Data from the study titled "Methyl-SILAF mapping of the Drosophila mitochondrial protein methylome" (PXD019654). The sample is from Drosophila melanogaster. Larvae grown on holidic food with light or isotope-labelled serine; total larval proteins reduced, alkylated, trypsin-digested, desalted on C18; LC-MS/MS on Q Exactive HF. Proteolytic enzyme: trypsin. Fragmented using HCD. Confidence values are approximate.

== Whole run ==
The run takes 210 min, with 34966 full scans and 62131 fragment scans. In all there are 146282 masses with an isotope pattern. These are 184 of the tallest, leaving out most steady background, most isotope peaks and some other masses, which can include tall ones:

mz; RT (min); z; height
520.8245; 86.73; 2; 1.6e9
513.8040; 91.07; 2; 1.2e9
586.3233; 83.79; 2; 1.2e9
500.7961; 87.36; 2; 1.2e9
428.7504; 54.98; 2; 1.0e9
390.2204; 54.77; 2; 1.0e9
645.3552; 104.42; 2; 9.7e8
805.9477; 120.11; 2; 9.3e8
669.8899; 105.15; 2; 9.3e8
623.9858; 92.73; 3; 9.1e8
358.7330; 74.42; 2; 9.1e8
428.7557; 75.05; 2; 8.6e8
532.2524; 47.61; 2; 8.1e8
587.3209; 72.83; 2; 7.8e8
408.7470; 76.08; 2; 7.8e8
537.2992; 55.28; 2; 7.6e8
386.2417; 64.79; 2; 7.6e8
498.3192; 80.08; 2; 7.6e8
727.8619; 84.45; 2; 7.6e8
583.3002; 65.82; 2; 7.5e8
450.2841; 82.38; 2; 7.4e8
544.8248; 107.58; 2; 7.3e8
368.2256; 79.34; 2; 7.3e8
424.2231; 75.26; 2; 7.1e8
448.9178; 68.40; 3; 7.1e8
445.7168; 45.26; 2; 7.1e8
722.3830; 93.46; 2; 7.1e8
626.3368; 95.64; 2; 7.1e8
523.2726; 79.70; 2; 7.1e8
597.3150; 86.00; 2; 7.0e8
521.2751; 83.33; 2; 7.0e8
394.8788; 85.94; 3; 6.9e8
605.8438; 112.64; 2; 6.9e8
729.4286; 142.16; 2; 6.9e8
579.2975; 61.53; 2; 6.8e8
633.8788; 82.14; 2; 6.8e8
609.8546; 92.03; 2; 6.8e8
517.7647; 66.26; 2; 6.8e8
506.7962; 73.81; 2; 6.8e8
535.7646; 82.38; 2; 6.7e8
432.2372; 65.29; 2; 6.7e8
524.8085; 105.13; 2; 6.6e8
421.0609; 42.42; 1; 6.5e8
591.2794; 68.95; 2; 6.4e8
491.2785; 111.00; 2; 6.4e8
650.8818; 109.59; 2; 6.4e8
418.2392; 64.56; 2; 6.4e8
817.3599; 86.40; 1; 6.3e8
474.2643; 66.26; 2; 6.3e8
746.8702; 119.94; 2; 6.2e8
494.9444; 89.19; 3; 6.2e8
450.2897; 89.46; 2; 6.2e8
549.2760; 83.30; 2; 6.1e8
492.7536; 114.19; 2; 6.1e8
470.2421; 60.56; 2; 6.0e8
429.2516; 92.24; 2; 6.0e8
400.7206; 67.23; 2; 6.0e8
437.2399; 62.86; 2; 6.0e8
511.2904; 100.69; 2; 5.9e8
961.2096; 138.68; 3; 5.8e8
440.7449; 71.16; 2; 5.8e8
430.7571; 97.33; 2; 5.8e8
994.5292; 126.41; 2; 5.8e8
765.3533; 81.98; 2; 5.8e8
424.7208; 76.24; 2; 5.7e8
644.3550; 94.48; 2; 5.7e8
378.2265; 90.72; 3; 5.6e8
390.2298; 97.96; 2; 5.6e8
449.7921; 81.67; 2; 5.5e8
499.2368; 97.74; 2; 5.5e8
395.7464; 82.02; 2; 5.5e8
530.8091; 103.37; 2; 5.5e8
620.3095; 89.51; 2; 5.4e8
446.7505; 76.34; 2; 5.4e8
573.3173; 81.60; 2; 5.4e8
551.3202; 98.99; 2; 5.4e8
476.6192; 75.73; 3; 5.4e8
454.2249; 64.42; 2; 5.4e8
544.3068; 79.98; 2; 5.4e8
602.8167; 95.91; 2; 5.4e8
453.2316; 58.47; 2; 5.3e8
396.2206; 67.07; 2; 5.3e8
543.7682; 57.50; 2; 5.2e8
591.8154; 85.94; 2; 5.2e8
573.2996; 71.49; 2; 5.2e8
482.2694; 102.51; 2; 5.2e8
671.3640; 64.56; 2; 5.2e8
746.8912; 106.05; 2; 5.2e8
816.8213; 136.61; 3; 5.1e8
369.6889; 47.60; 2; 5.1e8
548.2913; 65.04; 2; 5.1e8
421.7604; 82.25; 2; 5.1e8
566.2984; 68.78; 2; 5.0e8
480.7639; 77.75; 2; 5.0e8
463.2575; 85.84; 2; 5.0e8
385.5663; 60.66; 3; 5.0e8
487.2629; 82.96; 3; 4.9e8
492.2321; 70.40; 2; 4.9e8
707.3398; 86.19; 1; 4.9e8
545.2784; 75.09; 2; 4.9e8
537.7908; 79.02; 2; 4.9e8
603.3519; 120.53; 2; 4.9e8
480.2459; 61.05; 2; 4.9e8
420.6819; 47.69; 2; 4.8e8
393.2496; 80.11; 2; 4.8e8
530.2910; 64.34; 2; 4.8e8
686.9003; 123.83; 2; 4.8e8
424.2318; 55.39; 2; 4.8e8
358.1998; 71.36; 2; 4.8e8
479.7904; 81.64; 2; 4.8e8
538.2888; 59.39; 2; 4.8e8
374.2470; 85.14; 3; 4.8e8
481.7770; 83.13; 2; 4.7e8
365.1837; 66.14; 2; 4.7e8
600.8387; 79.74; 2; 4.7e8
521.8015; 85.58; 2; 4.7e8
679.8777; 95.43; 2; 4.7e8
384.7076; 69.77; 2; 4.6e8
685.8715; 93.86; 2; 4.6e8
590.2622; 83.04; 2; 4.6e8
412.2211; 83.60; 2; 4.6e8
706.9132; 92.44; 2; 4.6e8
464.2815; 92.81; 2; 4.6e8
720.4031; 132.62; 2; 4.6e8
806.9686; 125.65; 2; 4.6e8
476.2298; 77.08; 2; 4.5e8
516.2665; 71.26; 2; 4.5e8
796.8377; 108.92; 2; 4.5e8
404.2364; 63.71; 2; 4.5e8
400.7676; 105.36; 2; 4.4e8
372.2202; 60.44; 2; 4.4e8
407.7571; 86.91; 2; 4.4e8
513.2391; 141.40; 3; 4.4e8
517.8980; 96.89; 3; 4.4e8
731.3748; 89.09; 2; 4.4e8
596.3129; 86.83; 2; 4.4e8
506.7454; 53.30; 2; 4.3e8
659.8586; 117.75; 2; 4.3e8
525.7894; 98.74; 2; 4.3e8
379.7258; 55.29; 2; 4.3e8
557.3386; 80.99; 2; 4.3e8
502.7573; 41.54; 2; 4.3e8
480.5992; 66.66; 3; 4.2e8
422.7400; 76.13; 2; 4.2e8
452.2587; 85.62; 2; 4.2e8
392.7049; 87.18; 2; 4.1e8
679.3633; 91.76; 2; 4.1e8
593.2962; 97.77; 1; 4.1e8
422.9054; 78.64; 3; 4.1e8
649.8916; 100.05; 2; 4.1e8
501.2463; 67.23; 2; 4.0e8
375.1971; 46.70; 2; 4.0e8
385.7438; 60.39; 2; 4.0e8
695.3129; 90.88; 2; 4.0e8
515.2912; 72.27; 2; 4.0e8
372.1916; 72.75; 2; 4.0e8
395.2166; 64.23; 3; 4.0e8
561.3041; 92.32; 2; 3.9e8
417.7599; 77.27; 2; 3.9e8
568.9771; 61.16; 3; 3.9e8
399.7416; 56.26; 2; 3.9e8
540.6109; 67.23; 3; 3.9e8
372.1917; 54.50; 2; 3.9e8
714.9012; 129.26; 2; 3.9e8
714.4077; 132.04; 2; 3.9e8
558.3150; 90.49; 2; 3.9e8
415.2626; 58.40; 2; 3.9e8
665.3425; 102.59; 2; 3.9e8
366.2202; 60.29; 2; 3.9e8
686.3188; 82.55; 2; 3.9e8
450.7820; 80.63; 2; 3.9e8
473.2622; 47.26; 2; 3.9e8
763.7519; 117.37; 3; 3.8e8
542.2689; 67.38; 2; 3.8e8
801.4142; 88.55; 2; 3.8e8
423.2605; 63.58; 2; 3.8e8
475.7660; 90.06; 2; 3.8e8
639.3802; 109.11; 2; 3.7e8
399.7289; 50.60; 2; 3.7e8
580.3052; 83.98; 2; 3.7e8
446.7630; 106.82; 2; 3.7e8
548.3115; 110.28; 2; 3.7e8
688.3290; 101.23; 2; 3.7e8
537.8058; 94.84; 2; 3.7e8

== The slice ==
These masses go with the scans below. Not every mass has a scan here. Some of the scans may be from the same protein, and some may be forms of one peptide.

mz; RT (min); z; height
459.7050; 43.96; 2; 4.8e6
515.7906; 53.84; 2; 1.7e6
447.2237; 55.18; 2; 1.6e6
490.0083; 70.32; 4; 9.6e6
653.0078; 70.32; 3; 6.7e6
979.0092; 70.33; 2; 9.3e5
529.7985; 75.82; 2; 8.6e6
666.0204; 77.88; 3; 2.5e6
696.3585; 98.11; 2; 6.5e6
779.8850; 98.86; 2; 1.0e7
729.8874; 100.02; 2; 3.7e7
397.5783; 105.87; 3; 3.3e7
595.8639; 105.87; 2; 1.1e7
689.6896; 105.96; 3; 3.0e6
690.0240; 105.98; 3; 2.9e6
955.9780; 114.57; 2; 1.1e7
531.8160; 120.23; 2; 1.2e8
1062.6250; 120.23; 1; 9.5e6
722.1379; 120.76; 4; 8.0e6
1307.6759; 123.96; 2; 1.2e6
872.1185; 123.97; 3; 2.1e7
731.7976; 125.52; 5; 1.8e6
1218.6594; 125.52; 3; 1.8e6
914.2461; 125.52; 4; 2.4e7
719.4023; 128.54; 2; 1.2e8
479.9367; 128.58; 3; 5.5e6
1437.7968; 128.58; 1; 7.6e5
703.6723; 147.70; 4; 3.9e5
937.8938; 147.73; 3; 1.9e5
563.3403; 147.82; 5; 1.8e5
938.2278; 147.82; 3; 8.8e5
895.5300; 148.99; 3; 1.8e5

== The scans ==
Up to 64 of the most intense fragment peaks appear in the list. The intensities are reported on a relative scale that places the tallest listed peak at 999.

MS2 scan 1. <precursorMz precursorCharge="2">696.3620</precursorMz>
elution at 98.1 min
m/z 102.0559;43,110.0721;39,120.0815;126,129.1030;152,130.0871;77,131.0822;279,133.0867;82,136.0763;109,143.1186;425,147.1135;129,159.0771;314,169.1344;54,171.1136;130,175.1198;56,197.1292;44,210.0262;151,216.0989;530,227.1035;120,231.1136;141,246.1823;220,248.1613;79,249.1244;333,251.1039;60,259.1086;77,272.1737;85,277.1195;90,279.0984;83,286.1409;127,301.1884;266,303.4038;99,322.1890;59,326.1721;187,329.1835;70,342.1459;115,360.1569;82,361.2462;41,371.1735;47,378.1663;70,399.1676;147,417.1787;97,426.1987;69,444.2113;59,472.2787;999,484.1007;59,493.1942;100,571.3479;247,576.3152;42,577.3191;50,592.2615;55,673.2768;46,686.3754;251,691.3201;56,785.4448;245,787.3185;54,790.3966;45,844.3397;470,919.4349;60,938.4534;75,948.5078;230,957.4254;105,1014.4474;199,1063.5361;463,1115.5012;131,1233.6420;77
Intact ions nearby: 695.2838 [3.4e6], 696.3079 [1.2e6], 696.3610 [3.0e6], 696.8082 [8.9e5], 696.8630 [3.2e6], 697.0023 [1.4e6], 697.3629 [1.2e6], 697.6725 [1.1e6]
Peptide: SAGIDYVDVPEVK (0.99)
From: Glyoxylate reductase/hydroxypyruvate reductase (CG9331-RA, C6TP73)
Labelled peaks: y1 at 147.1135 | y2 at 246.1823 | y4 at 472.2787 | y5 at 571.3479 | y6 at 686.3754 | y7 at 785.4448 | y8 at 948.5078 | y9 at 1063.5361 | y11 at 1233.6420 | b2 at 159.0771 | b3 at 216.0989 | b4 at 329.1835 | b5 at 444.2113 | y1-H2O at 129.1030 | y1-NH3 at 130.0871 | b5-H2O at 426.1987 | a2 at 131.0822 | a4 at 301.1884 | int GI-CO at 143.1186 | int VP-CO at 169.1344 | int GI at 171.1136 | int VP at 197.1292 | int PE at 227.1035 | int DY-CO at 251.1039 | int DY at 279.0984 | int GID at 286.1409 | int VPE at 326.1721 | int DYV at 378.1663 | int DYVD at 493.1942 | E immonium at 102.0559 | Y immonium at 136.0763

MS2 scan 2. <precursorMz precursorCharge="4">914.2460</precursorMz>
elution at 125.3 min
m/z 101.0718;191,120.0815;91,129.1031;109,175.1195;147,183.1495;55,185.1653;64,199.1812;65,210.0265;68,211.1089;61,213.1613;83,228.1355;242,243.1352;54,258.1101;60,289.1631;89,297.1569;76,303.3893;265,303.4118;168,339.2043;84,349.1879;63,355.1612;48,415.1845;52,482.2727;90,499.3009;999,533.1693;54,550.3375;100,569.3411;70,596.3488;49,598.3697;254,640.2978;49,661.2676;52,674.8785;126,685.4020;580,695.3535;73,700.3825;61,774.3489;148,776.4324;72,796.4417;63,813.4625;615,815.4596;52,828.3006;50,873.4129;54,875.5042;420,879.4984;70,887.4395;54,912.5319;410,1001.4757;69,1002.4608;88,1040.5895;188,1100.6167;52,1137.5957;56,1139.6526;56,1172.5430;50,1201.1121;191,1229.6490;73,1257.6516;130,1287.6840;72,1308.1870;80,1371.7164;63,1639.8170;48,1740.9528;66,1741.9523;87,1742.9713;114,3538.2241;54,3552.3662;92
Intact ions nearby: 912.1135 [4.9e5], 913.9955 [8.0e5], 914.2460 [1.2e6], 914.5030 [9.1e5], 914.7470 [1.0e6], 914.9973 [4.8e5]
Peptide: VLVTHPEVPQEGIDLLKENC[Carbamidomethyl]EIVQVQSVPINR selected as M+1 (0.99)
From: Glyoxylate reductase/hydroxypyruvate reductase (CG9331-RA, C6TP73)
Labelled peaks: y1 at 175.1195 | y2 at 289.1631 | y4 at 499.3009 | y5 at 598.3697 | y6 at 685.4020 | y7 at 813.4625 | y8 at 912.5319 | y9 at 1040.5895 | y10 at 1139.6526 | b2 at 213.1613 | b5 at 550.3375 | b7 at 776.4324 | b8 at 875.5042 | b10 at 1100.6167 | b11 at 1229.6490 | b13^2+ at 700.3825 | b16 at 1740.9528 | b21^2+ at 1201.1121 | b22^2+ at 1257.6516 | y4-NH3 at 482.2727 | y7-NH3 at 796.4417 | a2 at 185.1653 | int VQ at 228.1355 | int EI at 243.1352 | int QE at 258.1101 | int PQE at 355.1612 | int EGID at 415.1845 | int ENC[Carbamidomethyl]E at 533.1693 | int PQEGID at 640.2978 | Q immonium at 101.0718 | b16 iso1 at 1741.9523

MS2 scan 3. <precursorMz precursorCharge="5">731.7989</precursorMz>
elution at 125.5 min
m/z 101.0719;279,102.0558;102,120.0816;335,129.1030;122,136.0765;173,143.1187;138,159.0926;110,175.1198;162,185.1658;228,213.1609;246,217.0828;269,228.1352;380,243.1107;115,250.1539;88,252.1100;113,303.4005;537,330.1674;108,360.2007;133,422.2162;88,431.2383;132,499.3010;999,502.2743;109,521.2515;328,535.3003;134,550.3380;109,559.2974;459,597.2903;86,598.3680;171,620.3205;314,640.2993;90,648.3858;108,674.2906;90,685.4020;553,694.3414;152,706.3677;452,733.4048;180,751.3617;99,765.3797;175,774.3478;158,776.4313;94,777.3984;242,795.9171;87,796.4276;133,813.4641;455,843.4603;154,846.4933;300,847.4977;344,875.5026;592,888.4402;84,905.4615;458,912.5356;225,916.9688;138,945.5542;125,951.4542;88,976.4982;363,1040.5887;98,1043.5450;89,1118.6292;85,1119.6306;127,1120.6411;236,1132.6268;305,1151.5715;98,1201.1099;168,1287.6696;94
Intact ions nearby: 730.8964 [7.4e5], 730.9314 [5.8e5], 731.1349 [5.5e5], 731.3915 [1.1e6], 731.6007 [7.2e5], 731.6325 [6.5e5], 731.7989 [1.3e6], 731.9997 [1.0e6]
Peptide: VLVTHPEVPQEGIDLLKENC[Carbamidomethyl]EIVQVQSVPINR selected as M+2 (0.90)
From: Glyoxylate reductase/hydroxypyruvate reductase (CG9331-RA, C6TP73)
Labelled peaks: y1 at 175.1198 | y4 at 499.3010 | y4^2+ at 250.1539 | y5 at 598.3680 | y6 at 685.4020 | y7 at 813.4641 | y8 at 912.5356 | y9 at 1040.5887 | b2 at 213.1609 | b5 at 550.3380 | b7 at 776.4313 | b8 at 875.5026 | b21^2+ at 1201.1099 | y7-NH3 at 796.4276 | a2 at 185.1658 | int PQEGID at 640.2993 | Q immonium at 101.0719 | E immonium at 102.0558

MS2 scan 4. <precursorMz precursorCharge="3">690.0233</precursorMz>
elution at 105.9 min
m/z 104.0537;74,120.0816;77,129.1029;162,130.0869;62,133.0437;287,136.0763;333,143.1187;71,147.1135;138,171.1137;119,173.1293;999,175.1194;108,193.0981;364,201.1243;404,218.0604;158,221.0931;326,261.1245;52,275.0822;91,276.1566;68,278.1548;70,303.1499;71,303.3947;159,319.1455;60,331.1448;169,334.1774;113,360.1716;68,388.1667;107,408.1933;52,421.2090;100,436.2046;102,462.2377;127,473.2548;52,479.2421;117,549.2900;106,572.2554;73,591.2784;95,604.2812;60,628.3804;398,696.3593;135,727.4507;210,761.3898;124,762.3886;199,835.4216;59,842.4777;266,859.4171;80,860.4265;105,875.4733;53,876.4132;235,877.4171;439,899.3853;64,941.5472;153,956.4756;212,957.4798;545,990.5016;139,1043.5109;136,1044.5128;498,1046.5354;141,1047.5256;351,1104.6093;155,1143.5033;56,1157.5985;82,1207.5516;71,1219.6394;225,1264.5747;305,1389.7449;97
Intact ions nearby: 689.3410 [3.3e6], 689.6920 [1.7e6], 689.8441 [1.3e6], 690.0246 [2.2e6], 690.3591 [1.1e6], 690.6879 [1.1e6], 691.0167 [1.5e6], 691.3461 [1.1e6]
Peptide: SISTMSAGIDYVDVPEVKR selected as M+1 (0.99)
From: Glyoxylate reductase/hydroxypyruvate reductase (CG9331-RA, C6TP73)
Labelled peaks: y1 at 175.1194 | y5 at 628.3804 | y6 at 727.4507 | y7 at 842.4777 | y8 at 941.5472 | y9 at 1104.6093 | y10 at 1219.6394 | y12 at 1389.7449 | b2 at 201.1243 | a2 at 173.1293 | M immonium at 104.0537 | Y immonium at 136.0763

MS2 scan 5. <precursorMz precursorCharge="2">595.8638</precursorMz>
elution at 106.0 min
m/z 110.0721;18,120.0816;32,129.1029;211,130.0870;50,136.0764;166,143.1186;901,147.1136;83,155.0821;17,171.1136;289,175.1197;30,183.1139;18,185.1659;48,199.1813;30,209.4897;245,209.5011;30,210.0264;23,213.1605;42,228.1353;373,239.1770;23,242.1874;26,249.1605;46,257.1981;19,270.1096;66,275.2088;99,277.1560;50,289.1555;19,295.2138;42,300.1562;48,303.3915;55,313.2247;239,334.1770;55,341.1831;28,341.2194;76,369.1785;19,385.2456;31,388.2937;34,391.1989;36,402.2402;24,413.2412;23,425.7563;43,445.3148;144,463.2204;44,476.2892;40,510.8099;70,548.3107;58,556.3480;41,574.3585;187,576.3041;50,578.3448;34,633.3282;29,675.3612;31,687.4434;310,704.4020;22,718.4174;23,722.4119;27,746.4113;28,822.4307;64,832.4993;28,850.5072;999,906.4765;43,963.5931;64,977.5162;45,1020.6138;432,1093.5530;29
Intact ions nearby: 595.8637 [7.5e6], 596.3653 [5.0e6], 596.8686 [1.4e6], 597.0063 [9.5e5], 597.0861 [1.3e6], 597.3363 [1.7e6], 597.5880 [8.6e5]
Peptide: GLGIYLEGLKK (0.99)
From: Enoyl-CoA delta isomerase 1, mitochondrial (Dmel\CG4598, Q9VL68)
Labelled peaks: y1 at 147.1136 | y2 at 275.2088 | y3 at 388.2937 | y4 at 445.3148 | y5 at 574.3585 | y6 at 687.4434 | y7 at 850.5072 | y7^2+ at 425.7563 | y8 at 963.5931 | y9 at 1020.6138 | y9^2+ at 510.8099 | b2 at 171.1136 | b3 at 228.1353 | b4 at 341.2194 | b7 at 746.4113 | y1-H2O at 129.1029 | y1-NH3 at 130.0870 | y2-H2O at 257.1981 | y5-H2O at 556.3480 | y7-H2O at 832.4993 | a2 at 143.1186 | a4 at 313.2247 | a7 at 718.4174 | int LK at 242.1874 | int IY-CO at 249.1605 | int IY at 277.1560 | int LEG at 300.1562 | int GIY at 334.1770 | int LEGL at 413.2412 | int YLEG at 463.2204 | Y immonium at 136.0764

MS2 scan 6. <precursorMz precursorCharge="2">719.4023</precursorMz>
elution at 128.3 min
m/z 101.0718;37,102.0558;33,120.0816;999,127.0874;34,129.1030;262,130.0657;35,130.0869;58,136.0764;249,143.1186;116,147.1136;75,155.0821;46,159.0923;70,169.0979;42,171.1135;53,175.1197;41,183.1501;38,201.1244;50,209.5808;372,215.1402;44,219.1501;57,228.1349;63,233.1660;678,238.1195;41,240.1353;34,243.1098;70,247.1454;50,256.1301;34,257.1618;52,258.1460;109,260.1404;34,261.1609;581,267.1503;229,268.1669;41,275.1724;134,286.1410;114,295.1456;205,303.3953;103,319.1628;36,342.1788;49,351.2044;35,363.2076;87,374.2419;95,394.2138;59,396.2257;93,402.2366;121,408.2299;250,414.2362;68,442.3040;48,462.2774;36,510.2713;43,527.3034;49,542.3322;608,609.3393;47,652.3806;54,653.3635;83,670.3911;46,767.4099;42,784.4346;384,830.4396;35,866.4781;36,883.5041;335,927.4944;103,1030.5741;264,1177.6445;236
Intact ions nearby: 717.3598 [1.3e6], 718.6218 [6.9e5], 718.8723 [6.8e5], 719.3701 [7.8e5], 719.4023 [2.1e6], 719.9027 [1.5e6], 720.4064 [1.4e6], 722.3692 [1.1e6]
Peptide: FLFFVNQPAVQK (0.99)
From: Enoyl-CoA delta isomerase 1, mitochondrial (Dmel\CG4598, Q9VL68)
Labelled peaks: y1 at 147.1136 | y2 at 275.1724 | y3 at 374.2419 | y5 at 542.3322 | y6 at 670.3911 | y7 at 784.4346 | y8 at 883.5041 | y9 at 1030.5741 | y10 at 1177.6445 | b2 at 261.1609 | b3 at 408.2299 | y1-H2O at 129.1030 | y1-NH3 at 130.0869 | y2-H2O at 257.1618 | y2-NH3 at 258.1460 | y6-NH3 at 653.3635 | y7-NH3 at 767.4099 | y8-NH3 at 866.4781 | a2 at 233.1660 | int AV-CO at 143.1186 | int PA at 169.0979 | int AV at 171.1135 | int FV-CO at 219.1501 | int VQ at 228.1349 | int NQ at 243.1098 | int FV at 247.1454 | int FF-CO at 267.1503 | int PAV at 268.1669 | int FF at 295.1456 | int VNQ at 342.1788 | int FFV at 394.2138 | int QPAV at 396.2257 | Q immonium at 101.0718 | F immonium at 120.0816

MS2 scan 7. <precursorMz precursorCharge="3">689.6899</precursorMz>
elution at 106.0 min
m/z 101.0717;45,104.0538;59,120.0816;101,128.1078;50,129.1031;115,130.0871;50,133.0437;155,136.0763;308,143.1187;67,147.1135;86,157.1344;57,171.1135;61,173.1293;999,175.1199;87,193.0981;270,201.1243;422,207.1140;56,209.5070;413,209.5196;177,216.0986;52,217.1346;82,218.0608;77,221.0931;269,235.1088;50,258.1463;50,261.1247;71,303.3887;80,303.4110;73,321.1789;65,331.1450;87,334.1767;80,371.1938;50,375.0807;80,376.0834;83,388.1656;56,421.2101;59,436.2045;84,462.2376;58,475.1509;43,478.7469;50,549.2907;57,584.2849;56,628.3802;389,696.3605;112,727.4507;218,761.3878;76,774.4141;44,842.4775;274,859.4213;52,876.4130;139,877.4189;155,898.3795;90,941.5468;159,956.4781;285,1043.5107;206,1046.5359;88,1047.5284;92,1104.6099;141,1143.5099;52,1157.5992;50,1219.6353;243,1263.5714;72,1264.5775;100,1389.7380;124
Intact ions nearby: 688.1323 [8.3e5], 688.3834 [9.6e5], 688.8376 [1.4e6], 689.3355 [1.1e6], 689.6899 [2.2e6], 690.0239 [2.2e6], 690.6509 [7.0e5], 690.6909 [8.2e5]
Peptide: SISTMSAGIDYVDVPEVKR (0.99)
From: Glyoxylate reductase/hydroxypyruvate reductase (CG9331-RA, C6TP73)
Labelled peaks: y1 at 175.1199 | y5 at 628.3802 | y6 at 727.4507 | y7 at 842.4775 | y8 at 941.5468 | y9 at 1104.6099 | y10 at 1219.6353 | y12 at 1389.7380 | y14^2+ at 774.4141 | b2 at 201.1243 | b4-H2O at 371.1938 | a2 at 173.1293 | int SAG at 216.0986 | M immonium at 104.0538 | Y immonium at 136.0763
Likely co-fragmented peptide: IGC[Carbamidomethyl]GIDGLEWEK [z=2] - y1 at 147.1135 | b2 at 171.1135 | b3 at 331.1450 | b4 at 388.1656 | y3 at 462.2376 | y6 at 761.3878 | y7 at 876.4130 | y11 at 1263.5714

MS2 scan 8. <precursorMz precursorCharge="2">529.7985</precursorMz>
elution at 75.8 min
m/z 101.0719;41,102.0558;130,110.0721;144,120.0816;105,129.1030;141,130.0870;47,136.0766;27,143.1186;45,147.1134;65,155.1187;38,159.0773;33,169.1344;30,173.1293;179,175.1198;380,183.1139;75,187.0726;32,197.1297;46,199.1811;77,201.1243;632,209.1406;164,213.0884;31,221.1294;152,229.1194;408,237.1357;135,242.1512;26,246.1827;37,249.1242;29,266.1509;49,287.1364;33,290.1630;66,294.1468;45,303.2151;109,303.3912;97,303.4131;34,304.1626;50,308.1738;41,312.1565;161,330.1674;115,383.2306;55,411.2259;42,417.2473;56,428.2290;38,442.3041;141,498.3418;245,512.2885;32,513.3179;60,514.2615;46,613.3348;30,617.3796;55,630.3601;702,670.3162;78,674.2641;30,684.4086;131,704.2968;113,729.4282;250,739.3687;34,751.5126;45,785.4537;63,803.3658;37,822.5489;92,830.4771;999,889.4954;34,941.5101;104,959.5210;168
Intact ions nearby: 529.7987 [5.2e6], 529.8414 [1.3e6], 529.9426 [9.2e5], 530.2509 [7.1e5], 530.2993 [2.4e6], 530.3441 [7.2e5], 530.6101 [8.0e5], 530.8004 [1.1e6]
Peptide: VETVVNIER (0.99)
From: RE01453p (Dmel\CG15211, Q9VZ71)
Labelled peaks: y1 at 175.1198 | y2 at 304.1626 | y3 at 417.2473 | y4^2+ at 266.1509 | y5 at 630.3601 | y6 at 729.4282 | y7 at 830.4771 | y8 at 959.5210 | b2 at 229.1194 | b3 at 330.1674 | y2-NH3 at 287.1364 | y4-NH3 at 514.2615 | y5-NH3 at 613.3348 | y8-H2O at 941.5101 | b3-H2O at 312.1565 | b4-H2O at 411.2259 | a2 at 201.1243 | E immonium at 102.0558
Likely co-fragmented peptide: HVAPIVPVVK [z=2] - y1 at 147.1134 | b2 at 237.1357 | y2 at 246.1827 | b3 at 308.1738 | y4 at 442.3041 | b6 at 617.3796 | y7 at 751.5126 | y8 at 822.5489

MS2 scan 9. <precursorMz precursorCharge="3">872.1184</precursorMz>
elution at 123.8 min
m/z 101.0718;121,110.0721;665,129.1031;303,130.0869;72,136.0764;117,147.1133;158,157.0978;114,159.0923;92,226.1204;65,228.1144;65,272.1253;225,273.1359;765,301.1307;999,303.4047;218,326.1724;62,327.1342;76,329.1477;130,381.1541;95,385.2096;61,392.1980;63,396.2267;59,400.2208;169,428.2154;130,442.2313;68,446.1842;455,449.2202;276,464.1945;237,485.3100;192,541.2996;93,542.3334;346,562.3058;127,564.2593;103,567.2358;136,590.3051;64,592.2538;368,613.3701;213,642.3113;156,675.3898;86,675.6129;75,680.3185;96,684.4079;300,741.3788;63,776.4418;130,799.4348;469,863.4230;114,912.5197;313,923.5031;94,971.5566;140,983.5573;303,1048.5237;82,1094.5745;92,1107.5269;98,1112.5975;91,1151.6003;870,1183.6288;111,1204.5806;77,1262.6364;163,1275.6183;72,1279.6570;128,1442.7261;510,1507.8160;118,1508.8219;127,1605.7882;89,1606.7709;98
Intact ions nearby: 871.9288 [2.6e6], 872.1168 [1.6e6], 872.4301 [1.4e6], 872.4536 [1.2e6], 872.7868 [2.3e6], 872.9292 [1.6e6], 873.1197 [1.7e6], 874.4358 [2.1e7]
Peptide: GVDGVLWGGHEPLNAEALDAAGPQLK (0.99)
From: Glyoxylate reductase/hydroxypyruvate reductase (CG9331-RA, C6TP73)
Labelled peaks: y1 at 147.1133 | y4 at 485.3100 | y5 at 542.3334 | y6 at 613.3701 | y7 at 684.4079 | y8 at 799.4348 | y8^2+ at 400.2208 | y9 at 912.5197 | y10 at 983.5573 | y11 at 1112.5975 | y12 at 1183.6288 | y15 at 1507.8160 | b2 at 157.0978 | b3 at 272.1253 | b4 at 329.1477 | b5 at 428.2154 | b6 at 541.2996 | b11 at 1107.5269 | b12 at 1204.5806 | y1-NH3 at 130.0869 | a2 at 129.1031 | int AGP at 226.1204 | int GGHE at 381.1541 | int DGVL at 385.2096 | int PLNA at 396.2267 | Q immonium at 101.0718 | H immonium at 110.0721 | W immonium at 159.0923 | y15 iso1 at 1508.8219
Likely co-fragmented peptide: HYYQPMFTLIGGGMK [z=2] - b2 at 301.1307 | y4 at 392.1980 | y5 at 449.2202 | b3 at 464.1945 | y6 at 562.3058 | b4 at 592.2538 | y7 at 675.3898 | y8 at 776.4418 | y9 at 923.5031 | y11 at 1151.6003 | y12 at 1279.6570 | y13 at 1442.7261 | y14 at 1605.7882

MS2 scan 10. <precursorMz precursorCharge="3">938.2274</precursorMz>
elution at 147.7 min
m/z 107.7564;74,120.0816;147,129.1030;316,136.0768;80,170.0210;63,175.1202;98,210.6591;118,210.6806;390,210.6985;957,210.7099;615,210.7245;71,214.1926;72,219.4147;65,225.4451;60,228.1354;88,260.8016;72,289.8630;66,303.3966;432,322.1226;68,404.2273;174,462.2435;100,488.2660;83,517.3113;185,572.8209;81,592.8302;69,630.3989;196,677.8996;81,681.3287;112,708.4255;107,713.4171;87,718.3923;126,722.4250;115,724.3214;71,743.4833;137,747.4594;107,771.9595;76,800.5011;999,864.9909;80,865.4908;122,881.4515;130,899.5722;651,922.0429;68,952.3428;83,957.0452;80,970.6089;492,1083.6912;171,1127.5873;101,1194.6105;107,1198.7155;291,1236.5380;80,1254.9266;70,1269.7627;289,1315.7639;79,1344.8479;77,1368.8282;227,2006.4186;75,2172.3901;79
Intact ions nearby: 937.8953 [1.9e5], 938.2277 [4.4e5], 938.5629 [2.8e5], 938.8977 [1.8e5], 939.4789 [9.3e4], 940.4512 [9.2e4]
Peptide: KIPLGHTPTVLNTAVADLAVGLLIAASR selected as M+1 (0.90)
From: Glyoxylate reductase/hydroxypyruvate reductase (CG9331-RA, C6TP73)
Labelled peaks: y1 at 175.1202 | y4 at 404.2273 | y5 at 517.3113 | y6 at 630.3989 | y7 at 743.4833 | y8 at 800.5011 | y9 at 899.5722 | y10 at 970.6089 | y11 at 1083.6912 | y12 at 1198.7155 | y13 at 1269.7627 | y14 at 1368.8282 | b7 at 747.4594 | b14^2+ at 722.4250 | b15^2+ at 771.9595 | b17^2+ at 864.9909 | b19^2+ at 957.0452 | b13-H2O^2+ at 677.8996 | b14-H2O^2+ at 713.4171 | a2 at 214.1926 | int LN at 228.1354 | b17^2+ iso1 at 865.4908

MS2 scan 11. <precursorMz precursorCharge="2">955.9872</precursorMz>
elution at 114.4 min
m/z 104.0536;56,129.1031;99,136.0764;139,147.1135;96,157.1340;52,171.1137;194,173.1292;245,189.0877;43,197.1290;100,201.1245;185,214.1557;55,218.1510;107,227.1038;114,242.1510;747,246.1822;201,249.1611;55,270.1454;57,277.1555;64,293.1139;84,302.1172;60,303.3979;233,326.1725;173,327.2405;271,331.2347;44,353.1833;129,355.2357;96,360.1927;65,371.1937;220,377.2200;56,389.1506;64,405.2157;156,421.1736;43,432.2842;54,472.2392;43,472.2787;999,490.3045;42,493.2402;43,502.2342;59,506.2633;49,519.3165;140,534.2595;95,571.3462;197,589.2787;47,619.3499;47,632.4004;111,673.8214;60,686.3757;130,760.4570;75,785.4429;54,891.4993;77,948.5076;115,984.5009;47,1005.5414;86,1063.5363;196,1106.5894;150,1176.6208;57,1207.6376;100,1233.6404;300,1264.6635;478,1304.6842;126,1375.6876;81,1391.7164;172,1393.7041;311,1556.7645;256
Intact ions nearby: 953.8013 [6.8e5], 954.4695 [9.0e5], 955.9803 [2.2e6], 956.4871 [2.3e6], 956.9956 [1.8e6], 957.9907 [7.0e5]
Compared with scan 7, the neutral mass is about 156.09 Da lighter. The peaks in common include scan 7's b2. Moved by the same mass: that scan's y7 to 686.3757 (y6 here), y8 to 785.4429 (y7 here), y9 to 948.5076 (y8 here), y10 to 1063.5363 (y9 here), y12 to 1233.6404 (y11 here).
Peptide: SISTMSAGIDYVDVPEVK (0.90)
From: Glyoxylate reductase/hydroxypyruvate reductase (CG9331-RA, C6TP73)
Labelled peaks: y1 at 147.1135 | y2 at 246.1822 | y4 at 472.2787 | y5 at 571.3462 | y6 at 686.3757 | y7 at 785.4429 | y8 at 948.5076 | y9 at 1063.5363 | y10 at 1176.6208 | y11 at 1233.6404 | y12 at 1304.6842 | y13 at 1391.7164 | b2 at 201.1245 | y1-H2O at 129.1031 | b3-H2O at 270.1454 | b4-H2O at 371.1937 | b5-H2O at 502.2342 | a2 at 173.1292 | int VPE at 326.1725 | M immonium at 104.0536 | Y immonium at 136.0764
Likely co-fragmented peptide: IGAIYEGTTNMQLSTIAK [z=2] - b2 at 171.1137 | y2 at 218.1510 | b3 at 242.1510 | y3 at 331.2347 | b4 at 355.2357 | y4 at 432.2842 | y5 at 519.3165 | y6 at 632.4004 | y7 at 760.4570 | y8 at 891.4993 | y9 at 1005.5414 | y10 at 1106.5894 | y11 at 1207.6376 | y12 at 1264.6635 | y13 at 1393.7041 | y14 at 1556.7645

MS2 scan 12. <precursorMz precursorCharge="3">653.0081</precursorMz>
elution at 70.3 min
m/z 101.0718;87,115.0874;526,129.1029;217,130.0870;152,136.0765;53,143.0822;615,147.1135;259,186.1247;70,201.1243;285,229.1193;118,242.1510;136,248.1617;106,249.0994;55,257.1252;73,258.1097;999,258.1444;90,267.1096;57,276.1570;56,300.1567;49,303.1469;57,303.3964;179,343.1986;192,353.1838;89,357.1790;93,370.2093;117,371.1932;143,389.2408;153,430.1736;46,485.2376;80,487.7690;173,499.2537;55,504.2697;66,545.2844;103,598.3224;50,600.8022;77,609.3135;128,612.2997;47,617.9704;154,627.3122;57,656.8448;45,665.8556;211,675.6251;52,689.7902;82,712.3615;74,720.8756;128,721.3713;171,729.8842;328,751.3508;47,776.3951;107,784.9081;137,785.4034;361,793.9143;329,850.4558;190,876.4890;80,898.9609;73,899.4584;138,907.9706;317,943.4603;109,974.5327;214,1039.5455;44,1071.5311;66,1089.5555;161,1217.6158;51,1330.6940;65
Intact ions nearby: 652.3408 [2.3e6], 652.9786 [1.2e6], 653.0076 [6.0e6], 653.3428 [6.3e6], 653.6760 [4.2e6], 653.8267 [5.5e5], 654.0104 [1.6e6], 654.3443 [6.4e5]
Peptide: AADLQQLQN[Deamidated]GRKEDLEK (0.99)
From: Enoyl-CoA delta isomerase 1, mitochondrial (Dmel\CG4598, Q9VL68)
Labelled peaks: y1 at 147.1135 | y2 at 276.1570 | y3 at 389.2408 | y4 at 504.2697 | y8 at 974.5327 | y8^2+ at 487.7690 | y9 at 1089.5555 | y9^2+ at 545.2844 | y10 at 1217.6158 | y10^2+ at 609.3135 | y11 at 1330.6940 | y11^2+ at 665.8556 | y12^2+ at 729.8842 | y13^2+ at 793.9143 | y14^2+ at 850.4558 | y15^2+ at 907.9706 | b2 at 143.0822 | b3 at 258.1097 | b4 at 371.1932 | b5 at 499.2537 | b6 at 627.3122 | y1-H2O at 129.1029 | y1-NH3 at 130.0870 | y2-H2O at 258.1444 | y10-NH3^2+ at 600.8022 | y11-H2O^2+ at 656.8448 | y12-H2O^2+ at 720.8756 | y12-NH3^2+ at 721.3713 | y13-H2O^2+ at 784.9081 | y13-NH3^2+ at 785.4034 | y15-H2O^2+ at 898.9609 | y15-NH3^2+ at 899.4584 | b4-H2O at 353.1838 | a2 at 115.0874 | a4 at 343.1986 | int DL-CO at 201.1243 | int DL at 229.1193 | int LQ at 242.1510 | int QQ at 257.1252 | int ADL at 300.1567 | int DLQ at 357.1790 | int LQQ at 370.2093 | int DLQQ at 485.2376 | Q immonium at 101.0718

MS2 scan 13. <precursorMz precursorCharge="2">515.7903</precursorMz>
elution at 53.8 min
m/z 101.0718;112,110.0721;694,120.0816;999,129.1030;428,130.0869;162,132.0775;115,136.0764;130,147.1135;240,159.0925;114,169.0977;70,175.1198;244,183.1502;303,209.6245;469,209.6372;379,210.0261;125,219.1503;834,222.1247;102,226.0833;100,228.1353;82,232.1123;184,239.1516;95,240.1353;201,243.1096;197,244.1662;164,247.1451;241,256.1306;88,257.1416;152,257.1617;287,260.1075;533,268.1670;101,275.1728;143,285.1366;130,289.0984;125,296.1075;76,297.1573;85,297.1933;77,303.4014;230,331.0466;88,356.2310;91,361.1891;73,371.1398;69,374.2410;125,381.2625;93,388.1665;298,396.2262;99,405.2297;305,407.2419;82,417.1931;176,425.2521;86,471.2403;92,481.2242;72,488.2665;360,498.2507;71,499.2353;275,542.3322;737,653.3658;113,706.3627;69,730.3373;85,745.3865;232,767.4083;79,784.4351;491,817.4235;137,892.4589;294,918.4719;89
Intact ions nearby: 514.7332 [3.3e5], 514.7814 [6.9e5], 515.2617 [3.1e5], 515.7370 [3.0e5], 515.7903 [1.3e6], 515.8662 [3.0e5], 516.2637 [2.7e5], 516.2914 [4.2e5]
Against scan 6, this peptide measures about 407.22 Da lighter. The peaks in common include scan 6's y1, y2, y3, y5 and y7.
Peptide: FVNQPAVQK (0.99)
From: Enoyl-CoA delta isomerase 1, mitochondrial (Dmel\CG4598, Q9VL68)
Labelled peaks: y1 at 147.1135 | y2 at 275.1728 | y3 at 374.2410 | y5 at 542.3322 | y7 at 784.4351 | b2 at 247.1451 | b3 at 361.1891 | y1-H2O at 129.1030 | y1-NH3 at 130.0869 | y2-H2O at 257.1617 | y3-H2O at 356.2310 | y6-NH3 at 653.3658 | y7-NH3 at 767.4083 | b4-H2O at 471.2403 | a2 at 219.1503 | int PAV at 268.1670 | int QPA at 297.1573 | int QPAV at 396.2262 | Q immonium at 101.0718 | F immonium at 120.0816

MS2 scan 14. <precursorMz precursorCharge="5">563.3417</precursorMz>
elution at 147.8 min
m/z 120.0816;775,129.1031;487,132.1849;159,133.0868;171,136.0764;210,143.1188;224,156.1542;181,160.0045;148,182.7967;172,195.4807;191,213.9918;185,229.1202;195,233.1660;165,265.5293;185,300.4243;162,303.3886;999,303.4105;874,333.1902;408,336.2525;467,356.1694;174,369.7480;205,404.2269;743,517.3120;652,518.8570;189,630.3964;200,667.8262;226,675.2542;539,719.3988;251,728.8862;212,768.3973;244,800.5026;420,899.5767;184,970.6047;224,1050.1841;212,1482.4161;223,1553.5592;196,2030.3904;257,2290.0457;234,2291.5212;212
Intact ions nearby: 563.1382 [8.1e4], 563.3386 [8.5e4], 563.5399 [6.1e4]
Peptide: KIPLGHTPTVLNTAVADLAVGLLIAASR selected as M+1 (0.85)
From: Glyoxylate reductase/hydroxypyruvate reductase (CG9331-RA, C6TP73)
Labelled peaks: y3 at 333.1902 | y4 at 404.2269 | y5 at 517.3120 | y6 at 630.3964 | y8 at 800.5026 | y9 at 899.5767 | y10 at 970.6047

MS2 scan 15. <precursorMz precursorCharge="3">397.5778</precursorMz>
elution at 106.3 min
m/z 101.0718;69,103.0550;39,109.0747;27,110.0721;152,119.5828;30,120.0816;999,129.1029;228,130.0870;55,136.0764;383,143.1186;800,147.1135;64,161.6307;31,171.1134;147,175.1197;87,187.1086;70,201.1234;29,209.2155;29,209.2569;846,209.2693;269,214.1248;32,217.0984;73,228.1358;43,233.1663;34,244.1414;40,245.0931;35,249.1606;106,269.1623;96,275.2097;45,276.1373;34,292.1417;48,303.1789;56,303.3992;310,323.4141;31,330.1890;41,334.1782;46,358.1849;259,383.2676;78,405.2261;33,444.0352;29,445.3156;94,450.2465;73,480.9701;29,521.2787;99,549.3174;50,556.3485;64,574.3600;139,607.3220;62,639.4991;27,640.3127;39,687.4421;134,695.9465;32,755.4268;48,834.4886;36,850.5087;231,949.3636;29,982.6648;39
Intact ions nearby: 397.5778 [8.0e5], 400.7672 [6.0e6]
Same neutral mass as scan 5, in a different charge state and at about the same time. Recurring here: that scan's b2, b3, y1, y2, y4, y5, y6 and y7.
Peptide: GLGIYLEGLKK (0.99)
From: Enoyl-CoA delta isomerase 1, mitochondrial (Dmel\CG4598, Q9VL68)
Labelled peaks: y1 at 147.1135 | y2 at 275.2097 | y4 at 445.3156 | y5 at 574.3600 | y6 at 687.4421 | y7 at 850.5087 | b2 at 171.1134 | b3 at 228.1358 | y1-H2O at 129.1029 | y1-NH3 at 130.0870 | y5-H2O at 556.3485 | a2 at 143.1186 | int GIY at 334.1782 | Y immonium at 136.0764

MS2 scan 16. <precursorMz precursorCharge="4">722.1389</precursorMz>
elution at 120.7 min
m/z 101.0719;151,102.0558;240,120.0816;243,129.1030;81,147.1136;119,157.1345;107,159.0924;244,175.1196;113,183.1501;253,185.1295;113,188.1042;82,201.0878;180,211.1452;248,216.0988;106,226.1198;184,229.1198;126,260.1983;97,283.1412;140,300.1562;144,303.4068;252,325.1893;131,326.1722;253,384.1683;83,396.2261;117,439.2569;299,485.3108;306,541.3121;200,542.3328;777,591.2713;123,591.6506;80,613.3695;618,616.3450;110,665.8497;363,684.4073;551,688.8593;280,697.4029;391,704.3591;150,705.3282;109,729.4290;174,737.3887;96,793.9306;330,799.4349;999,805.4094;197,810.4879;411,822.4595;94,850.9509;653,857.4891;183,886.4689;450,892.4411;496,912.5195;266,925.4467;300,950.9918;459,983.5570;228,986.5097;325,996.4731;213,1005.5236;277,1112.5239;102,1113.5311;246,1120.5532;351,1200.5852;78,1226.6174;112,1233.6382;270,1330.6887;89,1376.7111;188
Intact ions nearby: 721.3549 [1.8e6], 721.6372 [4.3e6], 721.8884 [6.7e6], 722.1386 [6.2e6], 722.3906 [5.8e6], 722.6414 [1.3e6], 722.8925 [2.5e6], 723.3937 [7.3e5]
Peptide: IRGVDGVLWGGHEPLNAEALDAAGPQLK selected as M+2 (0.99)
From: Glyoxylate reductase/hydroxypyruvate reductase (CG9331-RA, C6TP73)
Labelled peaks: y1 at 147.1136 | y2 at 260.1983 | y4 at 485.3108 | y5 at 542.3328 | y6 at 613.3695 | y7 at 684.4073 | y8 at 799.4349 | y9 at 912.5195 | y10 at 983.5570 | b5 at 541.3121 | b7 at 697.4029 | b8 at 810.4879 | b13 at 1376.7111 | b13^2+ at 688.8593 | b14^2+ at 737.3887 | b15^2+ at 793.9306 | b16^2+ at 850.9509 | b17^2+ at 886.4689 | b18^2+ at 950.9918 | b19^2+ at 986.5097 | y1-H2O at 129.1030 | int AL-CO at 157.1345 | int PL-CO at 183.1501 | int AL at 185.1295 | int AE at 201.0878 | int PL at 211.1452 | int PQ at 226.1198 | int LD at 229.1198 | int GPQ at 283.1412 | int ALD at 300.1562 | int PLN at 325.1893 | int PLNA at 396.2261 | Q immonium at 101.0719 | E immonium at 102.0558 | W immonium at 159.0924

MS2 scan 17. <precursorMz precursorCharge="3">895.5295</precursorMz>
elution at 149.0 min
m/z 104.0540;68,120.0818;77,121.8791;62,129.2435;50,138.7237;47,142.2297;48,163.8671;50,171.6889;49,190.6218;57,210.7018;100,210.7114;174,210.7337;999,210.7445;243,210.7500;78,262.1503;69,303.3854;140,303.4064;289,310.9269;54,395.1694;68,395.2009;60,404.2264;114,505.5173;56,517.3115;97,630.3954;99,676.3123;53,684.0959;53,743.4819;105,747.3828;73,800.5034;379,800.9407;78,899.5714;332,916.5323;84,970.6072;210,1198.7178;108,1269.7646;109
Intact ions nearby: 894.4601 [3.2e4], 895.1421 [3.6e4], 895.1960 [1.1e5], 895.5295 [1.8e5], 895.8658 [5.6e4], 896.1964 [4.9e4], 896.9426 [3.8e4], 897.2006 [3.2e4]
Peptide: IPLGHTPTVLNTAVADLAVGLLIAASR selected as M+1 (0.90)
From: Glyoxylate reductase/hydroxypyruvate reductase (CG9331-RA, C6TP73)
Labelled peaks: y2 at 262.1503 | y4 at 404.2264 | y5 at 517.3115 | y6 at 630.3954 | y7 at 743.4819 | y8 at 800.5034 | y9 at 899.5714 | y10 at 970.6072 | y12 at 1198.7178 | y13 at 1269.7646 | b9 at 916.5323 | b16^2+ at 800.9407

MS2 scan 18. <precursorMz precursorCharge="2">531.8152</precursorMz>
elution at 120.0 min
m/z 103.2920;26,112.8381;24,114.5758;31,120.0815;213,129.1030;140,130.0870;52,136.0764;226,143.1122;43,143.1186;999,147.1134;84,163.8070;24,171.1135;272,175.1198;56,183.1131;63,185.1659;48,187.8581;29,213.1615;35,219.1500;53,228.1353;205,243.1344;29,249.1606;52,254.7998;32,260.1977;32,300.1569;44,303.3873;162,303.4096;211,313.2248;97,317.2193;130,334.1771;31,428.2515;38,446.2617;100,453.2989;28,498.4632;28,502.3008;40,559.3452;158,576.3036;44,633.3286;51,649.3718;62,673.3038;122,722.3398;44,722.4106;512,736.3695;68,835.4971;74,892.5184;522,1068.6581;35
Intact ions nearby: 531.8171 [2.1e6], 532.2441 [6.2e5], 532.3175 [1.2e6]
Against scan 15, the neutral mass is about 128.10 Da lighter. Recurring here: that scan's b2, b3 and y1. Shifted by that mass: that scan's y4 to 317.2193 (y3 here), y5 to 446.2617 (y4 here), y6 to 559.3452 (y5 here), y7 to 722.4106 (y6 here).
Peptide: GLGIYLEGLK (0.99)
From: Enoyl-CoA delta isomerase 1, mitochondrial (Dmel\CG4598, Q9VL68)
Labelled peaks: y1 at 147.1134 | y2 at 260.1977 | y3 at 317.2193 | y4 at 446.2617 | y5 at 559.3452 | y6 at 722.4106 | y7 at 835.4971 | y8 at 892.5184 | b2 at 171.1135 | b3 at 228.1353 | y1-H2O at 129.1030 | y1-NH3 at 130.0870 | y4-H2O at 428.2515 | a2 at 143.1186 | int LE at 243.1344 | int LEG at 300.1569 | int GIY at 334.1771 | Y immonium at 136.0764

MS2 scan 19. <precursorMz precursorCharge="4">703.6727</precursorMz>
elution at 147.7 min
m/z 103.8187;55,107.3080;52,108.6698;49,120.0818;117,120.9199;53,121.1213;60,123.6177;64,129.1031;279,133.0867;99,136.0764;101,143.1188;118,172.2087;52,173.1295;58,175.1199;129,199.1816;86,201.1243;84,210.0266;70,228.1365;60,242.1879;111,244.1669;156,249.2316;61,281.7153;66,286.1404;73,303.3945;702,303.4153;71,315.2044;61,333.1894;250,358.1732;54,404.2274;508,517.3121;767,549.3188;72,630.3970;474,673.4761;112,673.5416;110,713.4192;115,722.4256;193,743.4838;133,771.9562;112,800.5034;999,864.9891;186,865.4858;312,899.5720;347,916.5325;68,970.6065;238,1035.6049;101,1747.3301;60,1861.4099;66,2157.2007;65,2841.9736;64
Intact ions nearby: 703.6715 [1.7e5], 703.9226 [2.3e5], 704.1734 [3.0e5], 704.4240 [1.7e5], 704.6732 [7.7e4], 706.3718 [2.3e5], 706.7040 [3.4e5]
Peptide: KIPLGHTPTVLNTAVADLAVGLLIAASR (0.90)
From: Glyoxylate reductase/hydroxypyruvate reductase (CG9331-RA, C6TP73)
Labelled peaks: y1 at 175.1199 | y3 at 333.1894 | y4 at 404.2274 | y5 at 517.3121 | y6 at 630.3970 | y7 at 743.4838 | y8 at 800.5034 | y9 at 899.5720 | y10 at 970.6065 | b2 at 242.1879 | b14^2+ at 722.4256 | b15^2+ at 771.9562 | b17^2+ at 864.9891 | b14-H2O^2+ at 713.4192 | int TV-CO at 173.1295 | int TV at 201.1243 | int LN at 228.1365 | int VAD at 286.1404 | b17^2+ iso1 at 865.4858

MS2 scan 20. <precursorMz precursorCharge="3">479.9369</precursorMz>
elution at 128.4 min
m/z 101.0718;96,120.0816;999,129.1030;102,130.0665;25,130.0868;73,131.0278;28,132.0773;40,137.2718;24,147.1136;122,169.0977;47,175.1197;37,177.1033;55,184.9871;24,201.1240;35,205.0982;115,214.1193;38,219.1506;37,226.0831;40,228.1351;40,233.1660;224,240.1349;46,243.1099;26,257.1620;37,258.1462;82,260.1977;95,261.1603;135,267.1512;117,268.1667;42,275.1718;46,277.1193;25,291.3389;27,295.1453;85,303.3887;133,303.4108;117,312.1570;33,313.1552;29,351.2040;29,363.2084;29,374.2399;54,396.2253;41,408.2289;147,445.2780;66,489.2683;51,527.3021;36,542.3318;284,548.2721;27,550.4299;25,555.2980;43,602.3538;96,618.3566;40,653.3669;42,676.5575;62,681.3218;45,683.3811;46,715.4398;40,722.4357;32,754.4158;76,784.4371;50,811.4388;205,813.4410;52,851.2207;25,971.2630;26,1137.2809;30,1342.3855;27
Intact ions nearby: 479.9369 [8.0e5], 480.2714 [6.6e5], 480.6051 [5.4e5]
The same neutral mass as scan 6, in a different charge state and at about the same time. The peaks in common include that scan's b2, b3, y1, y2, y3, y5 and y7.
Peptide: FLFFVNQPAVQK (0.99)
From: Enoyl-CoA delta isomerase 1, mitochondrial (Dmel\CG4598, Q9VL68)
Labelled peaks: y1 at 147.1136 | y2 at 275.1718 | y3 at 374.2399 | y4 at 445.2780 | y5 at 542.3318 | y7 at 784.4371 | b2 at 261.1603 | b3 at 408.2289 | b4 at 555.2980 | y1-H2O at 129.1030 | y1-NH3 at 130.0868 | y2-H2O at 257.1620 | y2-NH3 at 258.1462 | y6-NH3 at 653.3669 | a2 at 233.1660 | a4 at 527.3021 | int PA at 169.0977 | int VN at 214.1193 | int VQ at 228.1351 | int NQ at 243.1099 | int FF-CO at 267.1512 | int PAV at 268.1667 | int FF at 295.1453 | int QPAV at 396.2253 | Q immonium at 101.0718 | F immonium at 120.0816

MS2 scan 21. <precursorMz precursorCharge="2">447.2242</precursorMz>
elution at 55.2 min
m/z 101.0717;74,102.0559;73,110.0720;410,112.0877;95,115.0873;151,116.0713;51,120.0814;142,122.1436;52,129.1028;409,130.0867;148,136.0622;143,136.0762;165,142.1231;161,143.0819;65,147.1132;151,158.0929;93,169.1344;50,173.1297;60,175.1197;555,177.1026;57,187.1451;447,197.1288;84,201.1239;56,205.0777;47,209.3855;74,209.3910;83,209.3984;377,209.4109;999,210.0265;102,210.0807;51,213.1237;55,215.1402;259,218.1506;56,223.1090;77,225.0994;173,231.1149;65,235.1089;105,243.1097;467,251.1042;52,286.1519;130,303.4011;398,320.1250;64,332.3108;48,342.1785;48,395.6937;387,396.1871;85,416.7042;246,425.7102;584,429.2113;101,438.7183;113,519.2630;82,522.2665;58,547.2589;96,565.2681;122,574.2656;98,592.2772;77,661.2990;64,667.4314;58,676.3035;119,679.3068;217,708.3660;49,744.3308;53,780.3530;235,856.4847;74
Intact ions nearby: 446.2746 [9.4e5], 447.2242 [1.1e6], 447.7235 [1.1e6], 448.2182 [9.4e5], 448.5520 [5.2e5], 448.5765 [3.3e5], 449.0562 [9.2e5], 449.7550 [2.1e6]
Peptide: ITSYSVHS (0.99)
From: GH19142p (Dmel\CG17549, Q9VIX6)
Labelled peaks: y2 at 243.1097 | y3 at 342.1785 | y4 at 429.2113 | y5 at 592.2772 | y6 at 679.3068 | y7 at 780.3530 | b2 at 215.1402 | y2-H2O at 225.0994 | y5-H2O at 574.2656 | y6-H2O at 661.2990 | b2-H2O at 197.1288 | a2 at 187.1451 | H immonium at 110.0720 | Y immonium at 136.0762

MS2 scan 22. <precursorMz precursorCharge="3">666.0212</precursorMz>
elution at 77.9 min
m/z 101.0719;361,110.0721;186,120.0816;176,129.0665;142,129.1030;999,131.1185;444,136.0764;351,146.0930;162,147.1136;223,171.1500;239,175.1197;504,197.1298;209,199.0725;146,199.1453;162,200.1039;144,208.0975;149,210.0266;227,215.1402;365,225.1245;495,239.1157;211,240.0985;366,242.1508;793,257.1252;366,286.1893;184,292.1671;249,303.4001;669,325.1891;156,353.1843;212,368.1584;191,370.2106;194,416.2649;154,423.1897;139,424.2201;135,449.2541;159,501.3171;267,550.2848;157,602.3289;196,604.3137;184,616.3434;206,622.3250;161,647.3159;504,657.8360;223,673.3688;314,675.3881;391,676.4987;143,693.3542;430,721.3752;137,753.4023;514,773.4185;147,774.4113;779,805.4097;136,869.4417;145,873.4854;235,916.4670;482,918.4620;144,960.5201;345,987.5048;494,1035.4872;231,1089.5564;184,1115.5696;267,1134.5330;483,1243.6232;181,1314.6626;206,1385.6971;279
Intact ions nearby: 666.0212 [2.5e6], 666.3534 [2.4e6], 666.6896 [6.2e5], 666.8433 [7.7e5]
Peptide: IQQQIAAQQAYHDNLVR (0.99)
From: GH19142p (Dmel\CG17549, Q9VIX6)
Labelled peaks: y1 at 175.1197 | y4 at 501.3171 | y5 at 616.3434 | y6 at 753.4023 | y7 at 916.4670 | y8 at 987.5048 | y9 at 1115.5696 | y11 at 1314.6626 | y11^2+ at 657.8360 | y12 at 1385.6971 | y12^2+ at 693.3542 | b2 at 242.1508 | b3 at 370.2106 | y14-NH3^2+ at 805.4097 | y15-NH3^2+ at 869.4417 | b2-NH3 at 225.1245 | b3-NH3 at 353.1843 | Q immonium at 101.0719 | H immonium at 110.0721 | Y immonium at 136.0764

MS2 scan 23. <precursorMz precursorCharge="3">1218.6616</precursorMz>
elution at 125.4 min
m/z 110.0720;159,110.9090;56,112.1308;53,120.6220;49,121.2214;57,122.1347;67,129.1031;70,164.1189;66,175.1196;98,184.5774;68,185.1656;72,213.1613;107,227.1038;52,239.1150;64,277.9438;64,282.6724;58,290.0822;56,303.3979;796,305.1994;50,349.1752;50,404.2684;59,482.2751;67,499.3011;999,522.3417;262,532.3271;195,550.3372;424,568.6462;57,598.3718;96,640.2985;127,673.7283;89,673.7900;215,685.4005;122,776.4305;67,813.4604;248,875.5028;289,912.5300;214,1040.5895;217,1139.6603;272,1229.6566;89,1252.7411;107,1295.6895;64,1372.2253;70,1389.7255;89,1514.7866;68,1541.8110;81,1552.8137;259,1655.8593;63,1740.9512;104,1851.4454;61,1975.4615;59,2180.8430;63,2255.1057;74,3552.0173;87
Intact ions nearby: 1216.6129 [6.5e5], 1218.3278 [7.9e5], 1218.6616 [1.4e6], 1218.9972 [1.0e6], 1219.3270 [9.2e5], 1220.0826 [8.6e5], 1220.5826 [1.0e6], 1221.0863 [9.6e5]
Peptide: VLVTHPEVPQEGIDLLKENC[Carbamidomethyl]EIVQVQSVPINR selected as M+1 (0.99)
From: Glyoxylate reductase/hydroxypyruvate reductase (CG9331-RA, C6TP73)
Labelled peaks: y1 at 175.1196 | y4 at 499.3011 | y5 at 598.3718 | y6 at 685.4005 | y7 at 813.4604 | y8 at 912.5300 | y9 at 1040.5895 | y10 at 1139.6603 | y11 at 1252.7411 | y13 at 1541.8110 | y14 at 1655.8593 | y24^2+ at 1389.7255 | b2 at 213.1613 | b5 at 550.3372 | b7 at 776.4305 | b8 at 875.5028 | b11 at 1229.6566 | b14 at 1514.7866 | b16 at 1740.9512 | y4-NH3 at 482.2751 | b5-H2O at 532.3271 | a2 at 185.1656 | a5 at 522.3417 | int PE at 227.1038 | int TH at 239.1150 | int C[Carbamidomethyl]E at 290.0822 | int PQEGID at 640.2985 | H immonium at 110.0720

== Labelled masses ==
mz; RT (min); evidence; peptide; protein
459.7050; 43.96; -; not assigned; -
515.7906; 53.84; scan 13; FVNQPAVQK; Enoyl-CoA delta isomerase 1, mitochondrial (Q9VL68)
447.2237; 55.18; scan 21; ITSYSVHS; GH19142p (Q9VIX6)
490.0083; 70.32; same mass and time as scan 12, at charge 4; AADLQQLQN[Deamidated]GRKEDLEK; Enoyl-CoA delta isomerase 1, mitochondrial (Q9VL68)
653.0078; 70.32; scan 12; AADLQQLQN[Deamidated]GRKEDLEK; Enoyl-CoA delta isomerase 1, mitochondrial (Q9VL68)
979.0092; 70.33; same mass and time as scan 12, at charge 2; AADLQQLQN[Deamidated]GRKEDLEK; Enoyl-CoA delta isomerase 1, mitochondrial (Q9VL68)
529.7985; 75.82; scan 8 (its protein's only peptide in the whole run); VETVVNIER; RE01453p (Q9VZ71) (rests on one peptide)
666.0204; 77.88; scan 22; IQQQIAAQQAYHDNLVR; GH19142p (Q9VIX6)
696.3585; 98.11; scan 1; SAGIDYVDVPEVK; Glyoxylate reductase/hydroxypyruvate reductase (C6TP73)
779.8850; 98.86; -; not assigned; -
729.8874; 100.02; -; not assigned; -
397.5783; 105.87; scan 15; GLGIYLEGLKK; Enoyl-CoA delta isomerase 1, mitochondrial (Q9VL68)
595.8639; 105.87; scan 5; GLGIYLEGLKK; Enoyl-CoA delta isomerase 1, mitochondrial (Q9VL68)
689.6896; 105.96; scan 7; SISTMSAGIDYVDVPEVKR; Glyoxylate reductase/hydroxypyruvate reductase (C6TP73)
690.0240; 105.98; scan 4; SISTMSAGIDYVDVPEVKR selected as M+1; Glyoxylate reductase/hydroxypyruvate reductase (C6TP73)
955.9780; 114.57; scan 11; SISTMSAGIDYVDVPEVK; Glyoxylate reductase/hydroxypyruvate reductase (C6TP73)
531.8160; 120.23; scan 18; GLGIYLEGLK; Enoyl-CoA delta isomerase 1, mitochondrial (Q9VL68)
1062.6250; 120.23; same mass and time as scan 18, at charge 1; GLGIYLEGLK; Enoyl-CoA delta isomerase 1, mitochondrial (Q9VL68)
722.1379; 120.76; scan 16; IRGVDGVLWGGHEPLNAEALDAAGPQLK selected as M+2; Glyoxylate reductase/hydroxypyruvate reductase (C6TP73)
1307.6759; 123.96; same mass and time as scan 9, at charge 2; GVDGVLWGGHEPLNAEALDAAGPQLK; Glyoxylate reductase/hydroxypyruvate reductase (C6TP73)
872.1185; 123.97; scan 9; GVDGVLWGGHEPLNAEALDAAGPQLK; Glyoxylate reductase/hydroxypyruvate reductase (C6TP73)
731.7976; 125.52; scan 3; VLVTHPEVPQEGIDLLKENC[Carbamidomethyl]EIVQVQSVPINR selected as M+2; Glyoxylate reductase/hydroxypyruvate reductase (C6TP73)
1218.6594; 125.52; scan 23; VLVTHPEVPQEGIDLLKENC[Carbamidomethyl]EIVQVQSVPINR selected as M+1; Glyoxylate reductase/hydroxypyruvate reductase (C6TP73)
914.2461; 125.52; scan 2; VLVTHPEVPQEGIDLLKENC[Carbamidomethyl]EIVQVQSVPINR selected as M+1; Glyoxylate reductase/hydroxypyruvate reductase (C6TP73)
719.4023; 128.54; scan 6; FLFFVNQPAVQK; Enoyl-CoA delta isomerase 1, mitochondrial (Q9VL68)
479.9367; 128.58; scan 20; FLFFVNQPAVQK; Enoyl-CoA delta isomerase 1, mitochondrial (Q9VL68)
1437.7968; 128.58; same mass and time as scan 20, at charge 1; FLFFVNQPAVQK; Enoyl-CoA delta isomerase 1, mitochondrial (Q9VL68)
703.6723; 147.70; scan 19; KIPLGHTPTVLNTAVADLAVGLLIAASR; Glyoxylate reductase/hydroxypyruvate reductase (C6TP73)
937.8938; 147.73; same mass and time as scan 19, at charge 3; KIPLGHTPTVLNTAVADLAVGLLIAASR; Glyoxylate reductase/hydroxypyruvate reductase (C6TP73)
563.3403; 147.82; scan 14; KIPLGHTPTVLNTAVADLAVGLLIAASR selected as M+1; Glyoxylate reductase/hydroxypyruvate reductase (C6TP73)
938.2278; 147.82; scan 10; KIPLGHTPTVLNTAVADLAVGLLIAASR selected as M+1; Glyoxylate reductase/hydroxypyruvate reductase (C6TP73)
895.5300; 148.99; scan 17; IPLGHTPTVLNTAVADLAVGLLIAASR selected as M+1; Glyoxylate reductase/hydroxypyruvate reductase (C6TP73)

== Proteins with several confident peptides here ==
- Scans 1, 2, 3, 4, 7, 9, 10, 11, 14, 16, 17, 19 and 23: 8 peptides of Glyoxylate reductase/hydroxypyruvate reductase (CG9331-RA, C6TP73). These scans cover residues 54-85, 92-138 and 140-167 of its 371 residues.
- Scans 5, 6, 12, 13, 15, 18 and 20: 5 peptides of Enoyl-CoA delta isomerase 1, mitochondrial (Dmel\CG4598, Q9VL68). These scans cover residues 237-276 of its 281 residues.
- Scans 21 and 22: 2 peptides of GH19142p (Dmel\CG17549, Q9VIX6). These scans cover residues 139-155 and 280-287 of its 287 residues.